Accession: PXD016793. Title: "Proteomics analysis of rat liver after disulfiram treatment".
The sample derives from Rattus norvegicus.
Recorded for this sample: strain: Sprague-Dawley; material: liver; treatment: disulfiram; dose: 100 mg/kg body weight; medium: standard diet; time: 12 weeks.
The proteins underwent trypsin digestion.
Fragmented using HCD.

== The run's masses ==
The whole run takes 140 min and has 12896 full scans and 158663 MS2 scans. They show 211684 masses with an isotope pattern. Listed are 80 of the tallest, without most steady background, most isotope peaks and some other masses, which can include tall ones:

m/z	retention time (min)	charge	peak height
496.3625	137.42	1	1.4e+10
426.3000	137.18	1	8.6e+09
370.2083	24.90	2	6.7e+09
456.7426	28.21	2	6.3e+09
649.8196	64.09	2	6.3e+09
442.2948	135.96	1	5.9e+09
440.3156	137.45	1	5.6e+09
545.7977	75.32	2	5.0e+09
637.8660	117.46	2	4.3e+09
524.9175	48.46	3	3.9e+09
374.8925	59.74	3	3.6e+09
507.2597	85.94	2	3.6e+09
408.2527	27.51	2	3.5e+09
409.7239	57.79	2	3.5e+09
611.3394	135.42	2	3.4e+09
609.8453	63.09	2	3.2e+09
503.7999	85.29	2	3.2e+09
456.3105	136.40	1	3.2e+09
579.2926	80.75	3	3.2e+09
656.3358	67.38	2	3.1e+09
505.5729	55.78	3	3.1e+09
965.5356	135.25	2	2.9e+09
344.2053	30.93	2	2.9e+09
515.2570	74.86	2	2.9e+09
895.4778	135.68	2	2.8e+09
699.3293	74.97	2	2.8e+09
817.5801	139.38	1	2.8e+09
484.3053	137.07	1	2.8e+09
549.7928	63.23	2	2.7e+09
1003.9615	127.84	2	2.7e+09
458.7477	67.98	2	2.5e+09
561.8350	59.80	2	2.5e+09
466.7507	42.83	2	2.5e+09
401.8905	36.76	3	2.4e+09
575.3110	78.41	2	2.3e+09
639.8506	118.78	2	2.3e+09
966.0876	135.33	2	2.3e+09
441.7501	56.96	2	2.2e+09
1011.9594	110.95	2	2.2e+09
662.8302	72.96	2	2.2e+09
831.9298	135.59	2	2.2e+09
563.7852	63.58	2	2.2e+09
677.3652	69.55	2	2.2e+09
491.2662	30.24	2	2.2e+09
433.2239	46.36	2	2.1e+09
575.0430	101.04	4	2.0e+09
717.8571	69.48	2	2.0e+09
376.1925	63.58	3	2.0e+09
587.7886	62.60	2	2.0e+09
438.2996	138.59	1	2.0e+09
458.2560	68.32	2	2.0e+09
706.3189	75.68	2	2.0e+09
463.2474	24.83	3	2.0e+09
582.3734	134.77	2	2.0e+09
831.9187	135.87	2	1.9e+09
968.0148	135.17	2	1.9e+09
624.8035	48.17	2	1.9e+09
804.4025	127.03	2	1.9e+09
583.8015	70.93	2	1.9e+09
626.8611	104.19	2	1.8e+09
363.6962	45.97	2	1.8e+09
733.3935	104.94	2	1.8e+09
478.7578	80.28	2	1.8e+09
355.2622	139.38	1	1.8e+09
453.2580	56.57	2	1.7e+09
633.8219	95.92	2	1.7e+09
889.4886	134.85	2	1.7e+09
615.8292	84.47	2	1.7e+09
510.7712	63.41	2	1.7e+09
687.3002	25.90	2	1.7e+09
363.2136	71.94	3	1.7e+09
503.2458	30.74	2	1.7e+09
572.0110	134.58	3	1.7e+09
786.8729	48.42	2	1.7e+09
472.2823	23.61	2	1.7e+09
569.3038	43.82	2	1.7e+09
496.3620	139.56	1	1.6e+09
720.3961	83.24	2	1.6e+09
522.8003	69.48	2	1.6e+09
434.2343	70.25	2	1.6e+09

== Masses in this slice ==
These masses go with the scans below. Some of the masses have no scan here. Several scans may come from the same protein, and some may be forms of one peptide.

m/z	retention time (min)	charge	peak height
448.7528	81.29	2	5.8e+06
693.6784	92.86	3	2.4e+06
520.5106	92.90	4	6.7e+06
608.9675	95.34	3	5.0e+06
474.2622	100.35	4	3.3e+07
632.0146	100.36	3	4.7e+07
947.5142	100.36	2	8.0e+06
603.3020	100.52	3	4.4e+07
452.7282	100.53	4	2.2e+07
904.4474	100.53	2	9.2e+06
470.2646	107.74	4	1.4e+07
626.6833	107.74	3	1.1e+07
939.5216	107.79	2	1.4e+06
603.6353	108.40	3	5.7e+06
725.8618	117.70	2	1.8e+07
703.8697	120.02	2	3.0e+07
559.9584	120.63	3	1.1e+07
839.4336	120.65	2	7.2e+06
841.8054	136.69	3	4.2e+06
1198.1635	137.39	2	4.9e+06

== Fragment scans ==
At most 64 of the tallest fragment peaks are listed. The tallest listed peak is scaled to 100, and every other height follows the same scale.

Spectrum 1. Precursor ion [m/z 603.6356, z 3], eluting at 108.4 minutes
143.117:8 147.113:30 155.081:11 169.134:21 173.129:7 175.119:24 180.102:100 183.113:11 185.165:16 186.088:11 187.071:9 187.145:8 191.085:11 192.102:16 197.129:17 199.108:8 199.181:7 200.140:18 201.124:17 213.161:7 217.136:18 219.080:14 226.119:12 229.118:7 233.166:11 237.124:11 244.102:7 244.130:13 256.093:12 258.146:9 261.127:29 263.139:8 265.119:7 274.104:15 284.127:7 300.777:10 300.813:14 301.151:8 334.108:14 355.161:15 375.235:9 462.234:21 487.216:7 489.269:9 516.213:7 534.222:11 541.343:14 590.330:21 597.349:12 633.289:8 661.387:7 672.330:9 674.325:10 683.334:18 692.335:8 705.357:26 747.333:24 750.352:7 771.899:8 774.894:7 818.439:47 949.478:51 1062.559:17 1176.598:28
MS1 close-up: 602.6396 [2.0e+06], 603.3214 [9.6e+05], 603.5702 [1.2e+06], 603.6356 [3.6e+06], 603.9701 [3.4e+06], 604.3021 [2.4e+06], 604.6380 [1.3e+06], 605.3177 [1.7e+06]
Top candidate: IM[Oxidation]ADSVNIMLDKWEK, probability 0.99
Source protein: Cytochrome P450 4A14 (Cyp4a14, P20817)
Peaks accounted for:
949.48 y7
818.44 y6
147.11 y1
261.13 b2
1176.60 y9
705.36 y5
747.33 b7
462.23 y3
590.33 y4
683.33 b7-CH4SO
197.13 b2-CH4SO
1062.56 y8
274.10 internal ADS
334.11 internal M[Oxidation]AD
256.09 internal ADS-H2O
534.22 b5
674.33 b12 2+
258.15 y2-H2O
301.15 internal SVN
633.29 b6
516.21 b5-H2O
774.89 y13 2+

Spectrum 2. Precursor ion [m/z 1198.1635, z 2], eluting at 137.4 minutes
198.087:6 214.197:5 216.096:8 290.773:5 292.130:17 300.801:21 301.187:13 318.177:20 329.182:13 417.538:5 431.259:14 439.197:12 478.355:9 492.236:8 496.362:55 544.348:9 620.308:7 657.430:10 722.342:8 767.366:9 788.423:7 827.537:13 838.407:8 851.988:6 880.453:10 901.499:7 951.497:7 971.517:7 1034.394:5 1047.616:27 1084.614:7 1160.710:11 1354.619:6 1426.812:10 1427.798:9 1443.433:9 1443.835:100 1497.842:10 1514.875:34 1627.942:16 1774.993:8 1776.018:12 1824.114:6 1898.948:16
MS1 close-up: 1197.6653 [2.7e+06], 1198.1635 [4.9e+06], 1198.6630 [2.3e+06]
Top candidate: ASGIYQFLAPWIGYGLLLLNGK isolated at M+1, probability 0.99
Source protein: Cytochrome P450 4A14 (Cyp4a14, P20817)
Peaks accounted for:
1443.84 y13
1514.88 y14
1047.62 y10
318.18 y3
292.13 internal YQ
1627.94 y15
431.26 y4
301.19 a4
827.54 y8
329.18 b4
439.20 internal YQF
1160.71 y11
657.43 y6
880.45 b8
1497.84 y14-NH3
1426.81 y13-NH3
767.37 b7
544.35 y5
1774.99 y16
216.10 b3
492.24 b5
620.31 b6
951.50 b9
198.09 b3-H2O

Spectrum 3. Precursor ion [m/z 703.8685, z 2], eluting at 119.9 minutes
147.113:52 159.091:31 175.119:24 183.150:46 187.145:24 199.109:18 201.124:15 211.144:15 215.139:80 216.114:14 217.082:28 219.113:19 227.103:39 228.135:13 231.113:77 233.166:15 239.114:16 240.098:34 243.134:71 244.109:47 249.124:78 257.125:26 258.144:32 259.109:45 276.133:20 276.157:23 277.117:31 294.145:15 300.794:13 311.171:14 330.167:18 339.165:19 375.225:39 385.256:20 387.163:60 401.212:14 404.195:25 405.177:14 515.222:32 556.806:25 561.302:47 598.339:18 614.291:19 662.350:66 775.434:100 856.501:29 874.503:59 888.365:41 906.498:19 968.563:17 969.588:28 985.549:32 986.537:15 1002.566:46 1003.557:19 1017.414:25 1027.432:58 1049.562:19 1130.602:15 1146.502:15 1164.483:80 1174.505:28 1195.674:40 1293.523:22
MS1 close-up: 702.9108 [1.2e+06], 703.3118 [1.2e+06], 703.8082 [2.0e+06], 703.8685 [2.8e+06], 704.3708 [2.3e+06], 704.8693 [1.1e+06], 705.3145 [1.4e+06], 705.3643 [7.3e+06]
Top candidate: EFQQVLTWVEK, probability 0.99
Source protein: Cytochrome P450 4A14 (Cyp4a14, P20817) (or a close relative)
Peaks accounted for:
775.43 y6
215.14 internal LT
249.12 a2
662.35 y5
387.16 b3-H2O
874.50 y7
147.11 y1
561.30 y4
1002.57 y8
259.11 b2-H2O
375.23 y3
258.14 y2-H2O
985.55 y8-NH3
515.22 b4-H2O
277.12 b2
159.09 imm. W
856.50 y7-H2O
257.13 internal QQ
556.81 y9-H2O 2+
404.20 internal FQQ
187.15 internal LT-CO
276.16 y2
276.13 internal FQ
614.29 b5-H2O
1130.60 y9
405.18 b3
228.14 internal QV

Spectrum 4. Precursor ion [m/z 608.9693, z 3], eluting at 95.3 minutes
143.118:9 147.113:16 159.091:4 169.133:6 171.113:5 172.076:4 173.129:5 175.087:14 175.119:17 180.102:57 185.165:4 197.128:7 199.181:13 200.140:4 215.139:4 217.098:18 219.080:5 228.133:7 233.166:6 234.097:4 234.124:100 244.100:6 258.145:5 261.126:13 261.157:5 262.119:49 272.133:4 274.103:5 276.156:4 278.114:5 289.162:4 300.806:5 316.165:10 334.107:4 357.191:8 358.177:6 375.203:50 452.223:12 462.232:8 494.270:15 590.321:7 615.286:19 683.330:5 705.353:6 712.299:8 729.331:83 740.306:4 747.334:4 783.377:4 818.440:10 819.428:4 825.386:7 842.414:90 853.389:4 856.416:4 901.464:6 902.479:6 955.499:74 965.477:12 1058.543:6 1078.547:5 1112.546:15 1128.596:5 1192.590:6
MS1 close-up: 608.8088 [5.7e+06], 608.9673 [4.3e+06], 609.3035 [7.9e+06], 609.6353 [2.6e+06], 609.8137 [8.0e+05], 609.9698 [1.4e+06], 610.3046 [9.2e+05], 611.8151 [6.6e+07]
Against scan 1, the neutral mass is about 16.00 Da heavier. Recurring here: that scan's b2, b7, y1, y3, y4, y5 and y6. Moved by the same mass: that scan's y7 to 965.48, y8 to 1078.55, y9 to 1192.59.
Top candidate: IM[Oxidation]ADSVNIM[Oxidation]LDKWEK, probability 0.99
Source protein: Cytochrome P450 4A14 (Cyp4a14, P20817)
Peaks accounted for:
842.41 b8-H2O
729.33 b7-H2O
615.29 b6-H2O
147.11 y1
261.13 b2
965.48 y7
818.44 y6
462.23 y3
197.13 b2-CH4SO
590.32 y4
705.35 y5
1192.59 y9
683.33 b7-CH4SO
274.10 internal ADS
258.15 y2-H2O
1128.60 y9-CH4SO
1078.55 y8
276.16 y2
747.33 b7
334.11 internal M[Oxidation]AD
856.42 y14 2+
159.09 imm. W

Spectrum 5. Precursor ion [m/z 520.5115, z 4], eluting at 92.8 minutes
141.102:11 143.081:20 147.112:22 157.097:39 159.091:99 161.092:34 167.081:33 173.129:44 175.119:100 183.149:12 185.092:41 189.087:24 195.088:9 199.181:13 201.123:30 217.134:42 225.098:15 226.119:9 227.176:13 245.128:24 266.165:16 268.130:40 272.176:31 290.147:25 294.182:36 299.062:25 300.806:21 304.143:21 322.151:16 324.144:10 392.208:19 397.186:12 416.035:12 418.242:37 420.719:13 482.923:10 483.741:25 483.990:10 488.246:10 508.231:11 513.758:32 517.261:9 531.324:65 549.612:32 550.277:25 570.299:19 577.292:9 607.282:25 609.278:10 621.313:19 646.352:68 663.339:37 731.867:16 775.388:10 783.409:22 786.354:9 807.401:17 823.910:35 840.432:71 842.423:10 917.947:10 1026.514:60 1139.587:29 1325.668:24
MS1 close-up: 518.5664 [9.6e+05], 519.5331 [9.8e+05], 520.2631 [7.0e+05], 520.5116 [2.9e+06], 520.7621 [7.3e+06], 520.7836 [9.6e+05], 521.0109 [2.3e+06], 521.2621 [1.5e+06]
Top candidate: FPSTPSHWLWGHDLKDR, probability 0.99
Source protein: Cytochrome P450 4A14 (Cyp4a14, P20817)
Peaks accounted for:
175.12 y1
159.09 imm. W
840.43 y7
646.35 y5
531.32 y4
1026.51 y8
217.13 a2
185.09 internal PS
157.10 internal PS-CO
663.34 y10 2+
418.24 y3
823.91 y13 2+
161.09 internal ST-CO
167.08 internal PS-H2O
513.76 y8 2+
549.61 y13 3+
1139.59 y9
290.15 y2
607.28 internal PSTPSH
483.74 y16 4+
1325.67 y10
189.09 internal ST
245.13 b2
783.41 y6
392.21 y6 2+
570.30 y9 2+
621.31 internal PSHWL
266.17 y4 2+
731.87 y11 2+
322.15 internal PSH
225.10 internal SH
420.72 y7 2+
508.23 internal PSHW
483.99 y16 4+ 13C
775.39 y12 2+
488.25 y11 3+
917.95 y15 2+
324.14 internal HW
517.26 y12 3+
195.09 internal GH

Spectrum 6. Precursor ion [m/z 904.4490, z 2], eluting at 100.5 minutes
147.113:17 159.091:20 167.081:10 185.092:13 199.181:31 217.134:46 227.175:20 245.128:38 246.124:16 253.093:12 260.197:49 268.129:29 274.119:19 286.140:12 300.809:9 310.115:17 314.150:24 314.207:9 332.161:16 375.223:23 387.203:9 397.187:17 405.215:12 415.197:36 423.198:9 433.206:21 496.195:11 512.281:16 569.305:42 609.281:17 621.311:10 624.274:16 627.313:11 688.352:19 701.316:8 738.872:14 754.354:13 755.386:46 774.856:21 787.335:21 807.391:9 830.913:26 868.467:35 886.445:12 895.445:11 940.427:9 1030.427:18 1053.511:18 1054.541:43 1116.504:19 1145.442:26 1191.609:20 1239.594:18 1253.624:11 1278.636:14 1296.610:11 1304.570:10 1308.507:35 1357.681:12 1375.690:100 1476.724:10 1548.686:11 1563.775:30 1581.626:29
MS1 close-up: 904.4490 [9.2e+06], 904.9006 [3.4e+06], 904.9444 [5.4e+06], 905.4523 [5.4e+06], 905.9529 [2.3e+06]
Compared with scan 5, the neutral mass is about 271.13 Da lighter. Shared peaks include scan 5's b2. Shifted by that mass: scan 5's y3 to 147.11 (y1 here), y4 to 260.20 (y2 here), y5 to 375.22 (y3 here), y6 to 512.28 (y4 here), y7 to 569.31 (y5 here).
Top candidate: FPSTPSHWLWGHDLK, probability 0.99
Source protein: Cytochrome P450 4A14 (Cyp4a14, P20817)
Peaks accounted for:
1375.69 y11
260.20 y2
217.13 a2
755.39 y6
1054.54 y8
569.31 y5
245.13 b2
415.20 b4-H2O
868.47 y7
1563.78 y13
268.13 internal PST-H2O
830.91 y14 2+
314.15 b3-H2O
375.22 y3
433.21 b4
774.86 b13 2+
159.09 imm. W
1191.61 y9
688.35 y11 2+
1053.51 b9
1239.59 b10
310.12 internal GHD
147.11 y1
512.28 y4
332.16 b3
738.87 y12 2+
1278.64 y10
754.35 b7
185.09 internal PS
1357.68 y11-H2O
286.14 internal PST
405.22 a4
253.09 internal HD
1296.61 b11
895.45 precursor-H2O 2+
496.20 internal WGHD
1548.69 b13
621.31 internal PSHWL
1476.72 y12
167.08 internal PS-H2O
807.39 internal PSHWLW
423.20 internal TPSH
940.43 b8

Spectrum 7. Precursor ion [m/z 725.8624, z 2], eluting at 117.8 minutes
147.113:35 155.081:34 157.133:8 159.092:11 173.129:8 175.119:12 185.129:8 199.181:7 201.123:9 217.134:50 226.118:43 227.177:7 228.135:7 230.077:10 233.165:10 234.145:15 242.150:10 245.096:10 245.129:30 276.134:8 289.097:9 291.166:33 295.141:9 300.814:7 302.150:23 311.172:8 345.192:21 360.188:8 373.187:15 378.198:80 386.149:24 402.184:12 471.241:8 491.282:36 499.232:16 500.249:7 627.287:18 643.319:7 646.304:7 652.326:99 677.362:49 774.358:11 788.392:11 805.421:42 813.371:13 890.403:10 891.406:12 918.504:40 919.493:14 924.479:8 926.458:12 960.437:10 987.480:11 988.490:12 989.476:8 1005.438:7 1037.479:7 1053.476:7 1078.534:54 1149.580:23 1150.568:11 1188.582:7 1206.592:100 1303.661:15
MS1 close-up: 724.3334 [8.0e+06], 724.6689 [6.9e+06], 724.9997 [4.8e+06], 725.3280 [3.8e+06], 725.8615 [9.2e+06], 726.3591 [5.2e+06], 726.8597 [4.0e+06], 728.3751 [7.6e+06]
Top candidate: FPGAC[Carbamidomethyl]LQWLSGSK, probability 0.99
Source protein: Cytochrome P450 4A14 (Cyp4a14, P20817)
Peaks accounted for:
1206.59 y11
652.33 y12 2+
378.20 y4
1078.53 y9
217.13 a2
677.36 y6
226.12 internal PGA
805.42 y7
918.50 y8
491.28 y5
147.11 y1
155.08 internal PG
291.17 y3
245.13 b2
386.15 internal PGAC[Carbamidomethyl]
1149.58 y10
302.15 b3
345.19 a4
627.29 internal PGAC[Carbamidomethyl]LQ
499.23 internal PGAC[Carbamidomethyl]L
373.19 b4
234.15 y2
402.18 internal C[Carbamidomethyl]LQ
774.36 b7
159.09 imm. W
788.39 y7-NH3
960.44 b8
242.15 internal LQ
201.12 internal LS
289.10 internal GAC[Carbamidomethyl]
360.19 y4-H2O
173.13 internal LS-CO
643.32 y12-H2O 2+
646.30 b6
1188.58 y11-H2O

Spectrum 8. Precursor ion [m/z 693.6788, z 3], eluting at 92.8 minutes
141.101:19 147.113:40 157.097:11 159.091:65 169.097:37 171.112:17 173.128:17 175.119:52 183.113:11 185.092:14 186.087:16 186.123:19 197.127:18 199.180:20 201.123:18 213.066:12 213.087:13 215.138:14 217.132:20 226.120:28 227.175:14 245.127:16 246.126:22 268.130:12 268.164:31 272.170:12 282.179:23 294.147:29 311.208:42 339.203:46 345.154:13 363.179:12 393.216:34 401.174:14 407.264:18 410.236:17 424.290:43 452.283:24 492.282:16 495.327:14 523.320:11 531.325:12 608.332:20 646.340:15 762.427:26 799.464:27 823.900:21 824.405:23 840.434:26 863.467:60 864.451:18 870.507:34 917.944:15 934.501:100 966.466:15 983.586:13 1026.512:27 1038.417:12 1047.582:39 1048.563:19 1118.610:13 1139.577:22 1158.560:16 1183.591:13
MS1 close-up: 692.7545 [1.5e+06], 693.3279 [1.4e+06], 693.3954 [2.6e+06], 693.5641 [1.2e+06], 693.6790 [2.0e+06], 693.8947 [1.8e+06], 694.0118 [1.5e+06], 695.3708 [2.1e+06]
The same neutral mass as scan 5, at another charge and at about the same time. The peaks in common include that scan's y1, y4, y5, y7, y8, y9, y13 2+ and y15 2+.
Top candidate: FPSTPSHWLWGHDLKDR, probability 0.99
Source protein: Cytochrome P450 4A14 (Cyp4a14, P20817)
Peaks accounted for:
159.09 imm. W
175.12 y1
1026.51 y8
840.43 y7
824.41 y13 2+ 13C
1139.58 y9
823.90 y13 2+
217.13 a2
245.13 b2
966.47 y16 2+
646.34 y5
917.94 y15 2+
531.33 y4
Looks chimeric with: LGPALATGNVVVM[Oxidation]K [z=2] - y1 147.11, b2 171.11, b3 268.16, y2 294.15, y3 393.22, b5 452.28, y4 492.28, b6 523.32, y9 934.50, y10 1047.58, y11 1118.61

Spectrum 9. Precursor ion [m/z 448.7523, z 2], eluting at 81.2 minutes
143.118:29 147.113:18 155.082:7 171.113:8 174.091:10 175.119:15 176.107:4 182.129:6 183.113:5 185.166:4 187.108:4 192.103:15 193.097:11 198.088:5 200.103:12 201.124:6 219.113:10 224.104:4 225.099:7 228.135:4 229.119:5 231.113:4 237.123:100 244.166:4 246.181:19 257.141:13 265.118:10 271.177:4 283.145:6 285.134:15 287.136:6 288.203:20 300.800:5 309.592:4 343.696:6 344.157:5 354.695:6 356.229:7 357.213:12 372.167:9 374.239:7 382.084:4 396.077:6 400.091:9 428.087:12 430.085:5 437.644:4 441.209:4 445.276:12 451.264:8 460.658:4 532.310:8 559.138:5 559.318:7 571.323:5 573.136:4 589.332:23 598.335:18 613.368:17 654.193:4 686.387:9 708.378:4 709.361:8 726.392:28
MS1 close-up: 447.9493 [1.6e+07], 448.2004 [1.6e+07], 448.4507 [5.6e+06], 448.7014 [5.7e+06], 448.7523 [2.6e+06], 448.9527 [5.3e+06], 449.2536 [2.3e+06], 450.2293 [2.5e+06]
Top candidate: AVQFYLR, probability 0.99
Source protein: Cytochrome P450 4A14 (Cyp4a14, P20817) (or a close relative)
Peaks accounted for:
143.12 a2
726.39 y5
288.20 y2
598.34 y4
175.12 y1
709.36 y5-NH3
171.11 b2
451.26 y3
271.18 a3

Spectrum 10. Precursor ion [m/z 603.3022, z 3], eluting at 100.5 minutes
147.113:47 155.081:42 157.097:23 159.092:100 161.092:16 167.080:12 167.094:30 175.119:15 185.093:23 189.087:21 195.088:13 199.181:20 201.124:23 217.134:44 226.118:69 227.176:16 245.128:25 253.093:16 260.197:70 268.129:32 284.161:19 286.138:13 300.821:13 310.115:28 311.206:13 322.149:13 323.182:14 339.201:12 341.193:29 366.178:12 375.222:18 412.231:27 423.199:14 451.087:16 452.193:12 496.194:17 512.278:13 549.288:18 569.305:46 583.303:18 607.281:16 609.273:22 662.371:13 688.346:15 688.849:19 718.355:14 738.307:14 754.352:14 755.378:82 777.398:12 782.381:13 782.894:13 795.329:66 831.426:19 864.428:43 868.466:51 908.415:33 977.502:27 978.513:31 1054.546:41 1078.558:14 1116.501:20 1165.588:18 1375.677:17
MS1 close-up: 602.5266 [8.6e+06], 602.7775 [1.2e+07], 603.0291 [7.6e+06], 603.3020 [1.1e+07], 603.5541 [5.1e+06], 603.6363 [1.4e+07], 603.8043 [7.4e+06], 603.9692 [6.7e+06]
Same neutral mass as scan 6, in a different charge state and at about the same time. The peaks in common include that scan's y3, y4, y5, y6, y7, y8, y11 and y11 2+.
Top candidate: FPSTPSHWLWGHDLK, probability 0.99
Source protein: Cytochrome P450 4A14 (Cyp4a14, P20817)
Peaks accounted for:
159.09 imm. W
755.38 y6
260.20 y2
868.47 y7
147.11 y1
569.31 y5
217.13 a2
1054.55 y8
268.13 internal PST-H2O
310.12 internal GHD
245.13 b2
688.85 y11 2+ 13C
375.22 y3
496.19 internal WGHD
1375.68 y11
607.28 internal PSTPSH
688.35 y11 2+
423.20 internal TPSH
754.35 b7
512.28 y4
782.38 y13 2+
322.15 internal PSH
286.14 internal PST
366.18 internal HDL

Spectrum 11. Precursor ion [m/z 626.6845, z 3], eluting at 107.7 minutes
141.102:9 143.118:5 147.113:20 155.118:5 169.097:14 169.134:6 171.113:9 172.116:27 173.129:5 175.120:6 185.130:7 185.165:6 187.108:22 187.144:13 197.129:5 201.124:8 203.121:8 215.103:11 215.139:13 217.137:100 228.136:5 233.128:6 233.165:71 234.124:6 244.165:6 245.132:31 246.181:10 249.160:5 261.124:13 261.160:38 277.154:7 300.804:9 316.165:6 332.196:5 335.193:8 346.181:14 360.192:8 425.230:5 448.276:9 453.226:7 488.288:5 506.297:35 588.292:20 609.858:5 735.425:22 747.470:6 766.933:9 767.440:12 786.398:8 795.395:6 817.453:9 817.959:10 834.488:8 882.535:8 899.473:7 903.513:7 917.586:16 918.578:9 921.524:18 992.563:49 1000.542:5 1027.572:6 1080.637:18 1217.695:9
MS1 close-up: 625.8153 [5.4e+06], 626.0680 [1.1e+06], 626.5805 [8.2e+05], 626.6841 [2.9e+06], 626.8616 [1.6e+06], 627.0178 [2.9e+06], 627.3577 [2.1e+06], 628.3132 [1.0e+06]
Top candidate: MLTPAFHYGILKPYVK, probability 0.99
Source protein: Cytochrome P450 4A14 (Cyp4a14, P20817)
Peaks accounted for:
217.14 a2
506.30 y4
245.13 b2
147.11 y1
1080.64 y9
917.59 y8
346.18 b3
767.44 y13 2+ 13C
817.96 y14 2+ 13C
246.18 y2
766.93 y13 2+
1217.70 y10
817.45 y14 2+
360.19 internal PYV
453.23 internal PAFH
747.47 y6
316.17 internal PAF
488.29 y4-H2O
Looks chimeric with: FLASVSTVLTSK [z=2] - b2 261.16, b3 332.20, y3 335.19, y4 448.28, y7 735.43, y8 834.49, y9 921.52, y10 992.56

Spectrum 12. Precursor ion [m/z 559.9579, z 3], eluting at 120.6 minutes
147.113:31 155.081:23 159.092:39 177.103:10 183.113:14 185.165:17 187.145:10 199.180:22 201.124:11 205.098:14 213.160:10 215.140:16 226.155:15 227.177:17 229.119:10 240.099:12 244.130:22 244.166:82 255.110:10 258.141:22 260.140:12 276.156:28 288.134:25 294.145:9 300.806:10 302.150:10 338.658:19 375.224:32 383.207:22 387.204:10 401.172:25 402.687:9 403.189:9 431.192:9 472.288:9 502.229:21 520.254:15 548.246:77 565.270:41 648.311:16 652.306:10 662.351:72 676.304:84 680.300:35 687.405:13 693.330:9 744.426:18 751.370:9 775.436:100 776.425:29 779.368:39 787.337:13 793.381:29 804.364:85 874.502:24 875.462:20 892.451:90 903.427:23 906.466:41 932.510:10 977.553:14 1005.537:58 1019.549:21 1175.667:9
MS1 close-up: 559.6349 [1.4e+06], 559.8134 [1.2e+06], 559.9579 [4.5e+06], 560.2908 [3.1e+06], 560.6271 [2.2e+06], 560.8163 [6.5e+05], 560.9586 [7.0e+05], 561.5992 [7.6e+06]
Compared with scan 3, the neutral mass is about 271.13 Da heavier. The peaks in common include scan 3's y1, y2, y3, y5, y6 and y7. Shifted by that mass: that scan's b2 to 548.25 (b4 here), b3 to 676.30 (b5 here).
Top candidate: DREFQQVLTWVEK, probability 0.99
Source protein: Cytochrome P450 4A14 (Cyp4a14, P20817) (or a close relative)
Peaks accounted for:
775.44 y6
804.36 b6
676.30 b5
548.25 b4
662.35 y5
159.09 imm. W
375.22 y3
147.11 y1
276.16 y2
288.13 internal TW
874.50 y7
903.43 b7
258.14 y2-H2O
338.66 b5 2+
185.17 internal VL-CO
215.14 internal LT
648.31 a5
520.25 a4
787.34 b6-NH3
260.14 internal TW-CO
201.12 internal VE-CO
387.20 internal TWV
255.11 b2-NH3
213.16 internal VL
187.15 internal LT-CO
229.12 internal VE
403.19 b6 2+ 13C
402.69 b6 2+

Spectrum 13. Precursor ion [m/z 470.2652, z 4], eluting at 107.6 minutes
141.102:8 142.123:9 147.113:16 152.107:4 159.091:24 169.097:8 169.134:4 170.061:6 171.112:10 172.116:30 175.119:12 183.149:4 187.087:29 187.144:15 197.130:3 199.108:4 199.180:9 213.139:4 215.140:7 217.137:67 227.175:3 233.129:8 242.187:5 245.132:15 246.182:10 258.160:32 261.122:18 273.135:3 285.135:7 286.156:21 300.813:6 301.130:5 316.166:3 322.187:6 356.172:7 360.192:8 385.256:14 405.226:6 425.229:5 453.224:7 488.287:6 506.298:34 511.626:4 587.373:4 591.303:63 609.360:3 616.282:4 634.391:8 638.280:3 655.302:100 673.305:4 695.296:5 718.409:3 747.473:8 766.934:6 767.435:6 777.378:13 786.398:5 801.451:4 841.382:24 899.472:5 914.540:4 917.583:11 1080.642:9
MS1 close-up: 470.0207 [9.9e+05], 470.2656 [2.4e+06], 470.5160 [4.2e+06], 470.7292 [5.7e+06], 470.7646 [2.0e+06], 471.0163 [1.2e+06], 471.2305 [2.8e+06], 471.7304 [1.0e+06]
Same neutral mass as scan 11, at another charge and at about the same time. The peaks in common include that scan's b2, y1, y2, y4, y6, y8, y9 and y13 2+.
Top candidate: MLTPAFHYGILKPYVK, probability 0.99
Source protein: Cytochrome P450 4A14 (Cyp4a14, P20817)
Peaks accounted for:
217.14 a2
506.30 y4
147.11 y1
245.13 b2
917.58 y8
246.18 y2
1080.64 y9
634.39 y5
747.47 y6
360.19 internal PYV
453.22 internal PAFH
356.17 internal AFH
767.44 y13 2+ 13C
766.93 y13 2+
488.29 y4-H2O
673.31 internal PAFHYG
511.63 y13 3+
718.41 y12 2+
609.36 y10 2+
316.17 internal PAF

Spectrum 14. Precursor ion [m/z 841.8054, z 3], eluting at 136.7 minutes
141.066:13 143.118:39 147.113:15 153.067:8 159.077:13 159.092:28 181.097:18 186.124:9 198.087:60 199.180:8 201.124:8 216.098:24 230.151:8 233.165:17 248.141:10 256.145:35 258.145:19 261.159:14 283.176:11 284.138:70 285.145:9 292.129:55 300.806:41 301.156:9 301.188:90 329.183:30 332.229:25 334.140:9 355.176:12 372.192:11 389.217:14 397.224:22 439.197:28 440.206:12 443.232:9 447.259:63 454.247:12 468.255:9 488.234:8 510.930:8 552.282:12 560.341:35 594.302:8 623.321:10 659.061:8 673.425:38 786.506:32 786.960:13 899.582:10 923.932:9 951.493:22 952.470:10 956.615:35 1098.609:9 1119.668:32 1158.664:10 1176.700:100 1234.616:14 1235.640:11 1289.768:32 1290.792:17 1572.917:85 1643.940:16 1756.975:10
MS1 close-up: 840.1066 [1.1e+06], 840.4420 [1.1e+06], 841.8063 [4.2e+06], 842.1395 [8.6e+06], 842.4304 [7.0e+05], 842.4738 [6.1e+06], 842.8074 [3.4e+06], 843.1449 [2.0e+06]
Top candidate: ASGIYQFLAPWIGYGLLLLN[Deamidated]GKK, probability 0.99
Source protein: Cytochrome P450 4A14 (Cyp4a14, P20817)
Peaks accounted for:
1176.70 y11
301.19 a4
1572.92 y14
284.14 internal PW
447.26 y4
198.09 b3-H2O
292.13 internal YQ
673.43 y6
956.62 y9
256.15 internal PW-CO
560.34 y5
1289.77 y12
1119.67 y10
786.51 y7
329.18 b4
159.09 imm. W
439.20 internal YQF
332.23 y3
216.10 b3
951.49 b9
397.22 internal PWI
258.15 internal SGI
233.17 internal FL-CO
1643.94 y15
147.11 y1
389.22 internal QFL
1234.62 b11
261.16 internal FL
786.96 y14 2+
159.08 b2
141.07 b2-H2O
454.25 internal PWIG
355.18 internal APW
552.28 internal IYQF
899.58 y8
186.12 internal GK

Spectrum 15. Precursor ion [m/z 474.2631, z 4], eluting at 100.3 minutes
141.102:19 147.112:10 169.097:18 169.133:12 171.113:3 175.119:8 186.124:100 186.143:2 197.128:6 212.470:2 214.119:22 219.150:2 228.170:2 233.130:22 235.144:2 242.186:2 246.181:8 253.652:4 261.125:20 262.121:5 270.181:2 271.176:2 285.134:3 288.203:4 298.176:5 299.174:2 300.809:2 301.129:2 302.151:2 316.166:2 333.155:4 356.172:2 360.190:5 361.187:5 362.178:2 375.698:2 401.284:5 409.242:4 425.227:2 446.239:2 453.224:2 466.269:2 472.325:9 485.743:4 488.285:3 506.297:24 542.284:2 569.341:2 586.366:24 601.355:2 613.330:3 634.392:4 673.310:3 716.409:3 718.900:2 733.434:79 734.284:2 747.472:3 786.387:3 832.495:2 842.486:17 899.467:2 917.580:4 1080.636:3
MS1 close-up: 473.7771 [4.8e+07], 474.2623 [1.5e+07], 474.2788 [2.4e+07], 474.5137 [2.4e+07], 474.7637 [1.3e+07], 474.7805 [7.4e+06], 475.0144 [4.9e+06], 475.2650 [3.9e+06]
Against scan 13, this peptide measures about 15.99 Da heavier. The peaks in common include that scan's y1, y2, y4, y5, y6, y8 and y9. Moved by the same mass: that scan's b2 to 261.13.
Top candidate: M[Oxidation]LTPAFHYGILKPYVK, probability 0.99
Source protein: Cytochrome P450 4A14 (Cyp4a14, P20817)
Peaks accounted for:
506.30 y4
233.13 a2
261.13 b2
147.11 y1
246.18 y2
197.13 b2-CH4SO
360.19 internal PYV
298.18 b3-CH4SO
253.65 y4 2+
409.24 y3
917.58 y8
634.39 y5
747.47 y6
488.29 y4-H2O
613.33 b6-CH4SO
1080.64 y9
673.31 internal PAFHYG
362.18 b3
466.27 b5-CH4SO
453.22 internal PAFH
228.17 y2-H2O
316.17 internal PAF
356.17 internal AFH

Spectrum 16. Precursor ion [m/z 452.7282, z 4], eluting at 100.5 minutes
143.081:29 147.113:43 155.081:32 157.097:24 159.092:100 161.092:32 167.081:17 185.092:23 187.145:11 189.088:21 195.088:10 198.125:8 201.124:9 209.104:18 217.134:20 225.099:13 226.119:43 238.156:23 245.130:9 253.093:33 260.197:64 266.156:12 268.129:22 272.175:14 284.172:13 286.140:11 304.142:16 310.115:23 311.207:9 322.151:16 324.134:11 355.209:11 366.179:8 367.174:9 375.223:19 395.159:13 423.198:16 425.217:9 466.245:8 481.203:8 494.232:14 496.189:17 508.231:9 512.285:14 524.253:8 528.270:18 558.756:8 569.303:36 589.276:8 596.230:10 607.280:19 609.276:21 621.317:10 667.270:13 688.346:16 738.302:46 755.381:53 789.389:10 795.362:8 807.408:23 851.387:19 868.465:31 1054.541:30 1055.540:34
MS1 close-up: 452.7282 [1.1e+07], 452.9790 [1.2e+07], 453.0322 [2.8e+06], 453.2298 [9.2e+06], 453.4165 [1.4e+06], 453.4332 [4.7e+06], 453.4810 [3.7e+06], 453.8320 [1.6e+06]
Same neutral mass as scan 6, at another charge and at about the same time. The peaks in common include scan 6's y2, y3, y4, y5, y6, y7, y8 and y11 2+.
Top candidate: FPSTPSHWLWGHDLK, probability 0.99
Source protein: Cytochrome P450 4A14 (Cyp4a14, P20817)
Peaks accounted for:
159.09 imm. W
260.20 y2
755.38 y6
147.11 y1
569.30 y5
1055.54 y8 13C
868.47 y7
1054.54 y8
310.12 internal GHD
268.13 internal PST-H2O
217.13 a2
607.28 internal PSTPSH
375.22 y3
496.19 internal WGHD
304.14 internal PSH-H2O
322.15 internal PSH
423.20 internal TPSH
688.35 y11 2+
512.29 y4
286.14 internal PST
621.32 internal PSHWL
245.13 b2
508.23 internal PSHW
366.18 internal HDL

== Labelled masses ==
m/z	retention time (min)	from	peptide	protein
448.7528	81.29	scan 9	AVQFYLR	Cyp4a14 (or a close relative)
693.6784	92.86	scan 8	FPSTPSHWLWGHDLKDR	Cyp4a14
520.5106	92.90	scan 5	FPSTPSHWLWGHDLKDR	Cyp4a14
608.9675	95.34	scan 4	IM[Oxidation]ADSVNIM[Oxidation]LDKWEK	Cyp4a14
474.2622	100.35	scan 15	M[Oxidation]LTPAFHYGILKPYVK	Cyp4a14
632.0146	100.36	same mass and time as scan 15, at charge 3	M[Oxidation]LTPAFHYGILKPYVK	Cyp4a14
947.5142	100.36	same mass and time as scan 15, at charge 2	M[Oxidation]LTPAFHYGILKPYVK	Cyp4a14
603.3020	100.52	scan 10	FPSTPSHWLWGHDLK	Cyp4a14
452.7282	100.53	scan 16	FPSTPSHWLWGHDLK	Cyp4a14
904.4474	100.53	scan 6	FPSTPSHWLWGHDLK	Cyp4a14
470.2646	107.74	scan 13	MLTPAFHYGILKPYVK	Cyp4a14
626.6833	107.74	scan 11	MLTPAFHYGILKPYVK	Cyp4a14
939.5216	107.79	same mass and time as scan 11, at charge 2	MLTPAFHYGILKPYVK	Cyp4a14
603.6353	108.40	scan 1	IM[Oxidation]ADSVNIMLDKWEK	Cyp4a14
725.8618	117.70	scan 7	FPGAC[Carbamidomethyl]LQWLSGSK	Cyp4a14
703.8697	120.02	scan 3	EFQQVLTWVEK	Cyp4a14 (or a close relative)
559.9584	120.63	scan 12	DREFQQVLTWVEK	Cyp4a14 (or a close relative)
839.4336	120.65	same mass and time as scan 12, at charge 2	DREFQQVLTWVEK	Cyp4a14 (or a close relative)
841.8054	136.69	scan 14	ASGIYQFLAPWIGYGLLLLN[Deamidated]GKK	Cyp4a14
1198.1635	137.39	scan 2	ASGIYQFLAPWIGYGLLLLNGK isolated at M+1	Cyp4a14

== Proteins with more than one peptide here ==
- Scans 1, 2, 3, 4, 5, 6, 7, 8, 9, 10, 11, 12, 13, 14, 15 and 16: 10 peptides of Cytochrome P450 4A14 (Cyp4a14, P20817). These scans cover residues 34-40, 51-91, 113-135 and 142-172 of its 507 residues. 3 of the peptides could also come from a close relative.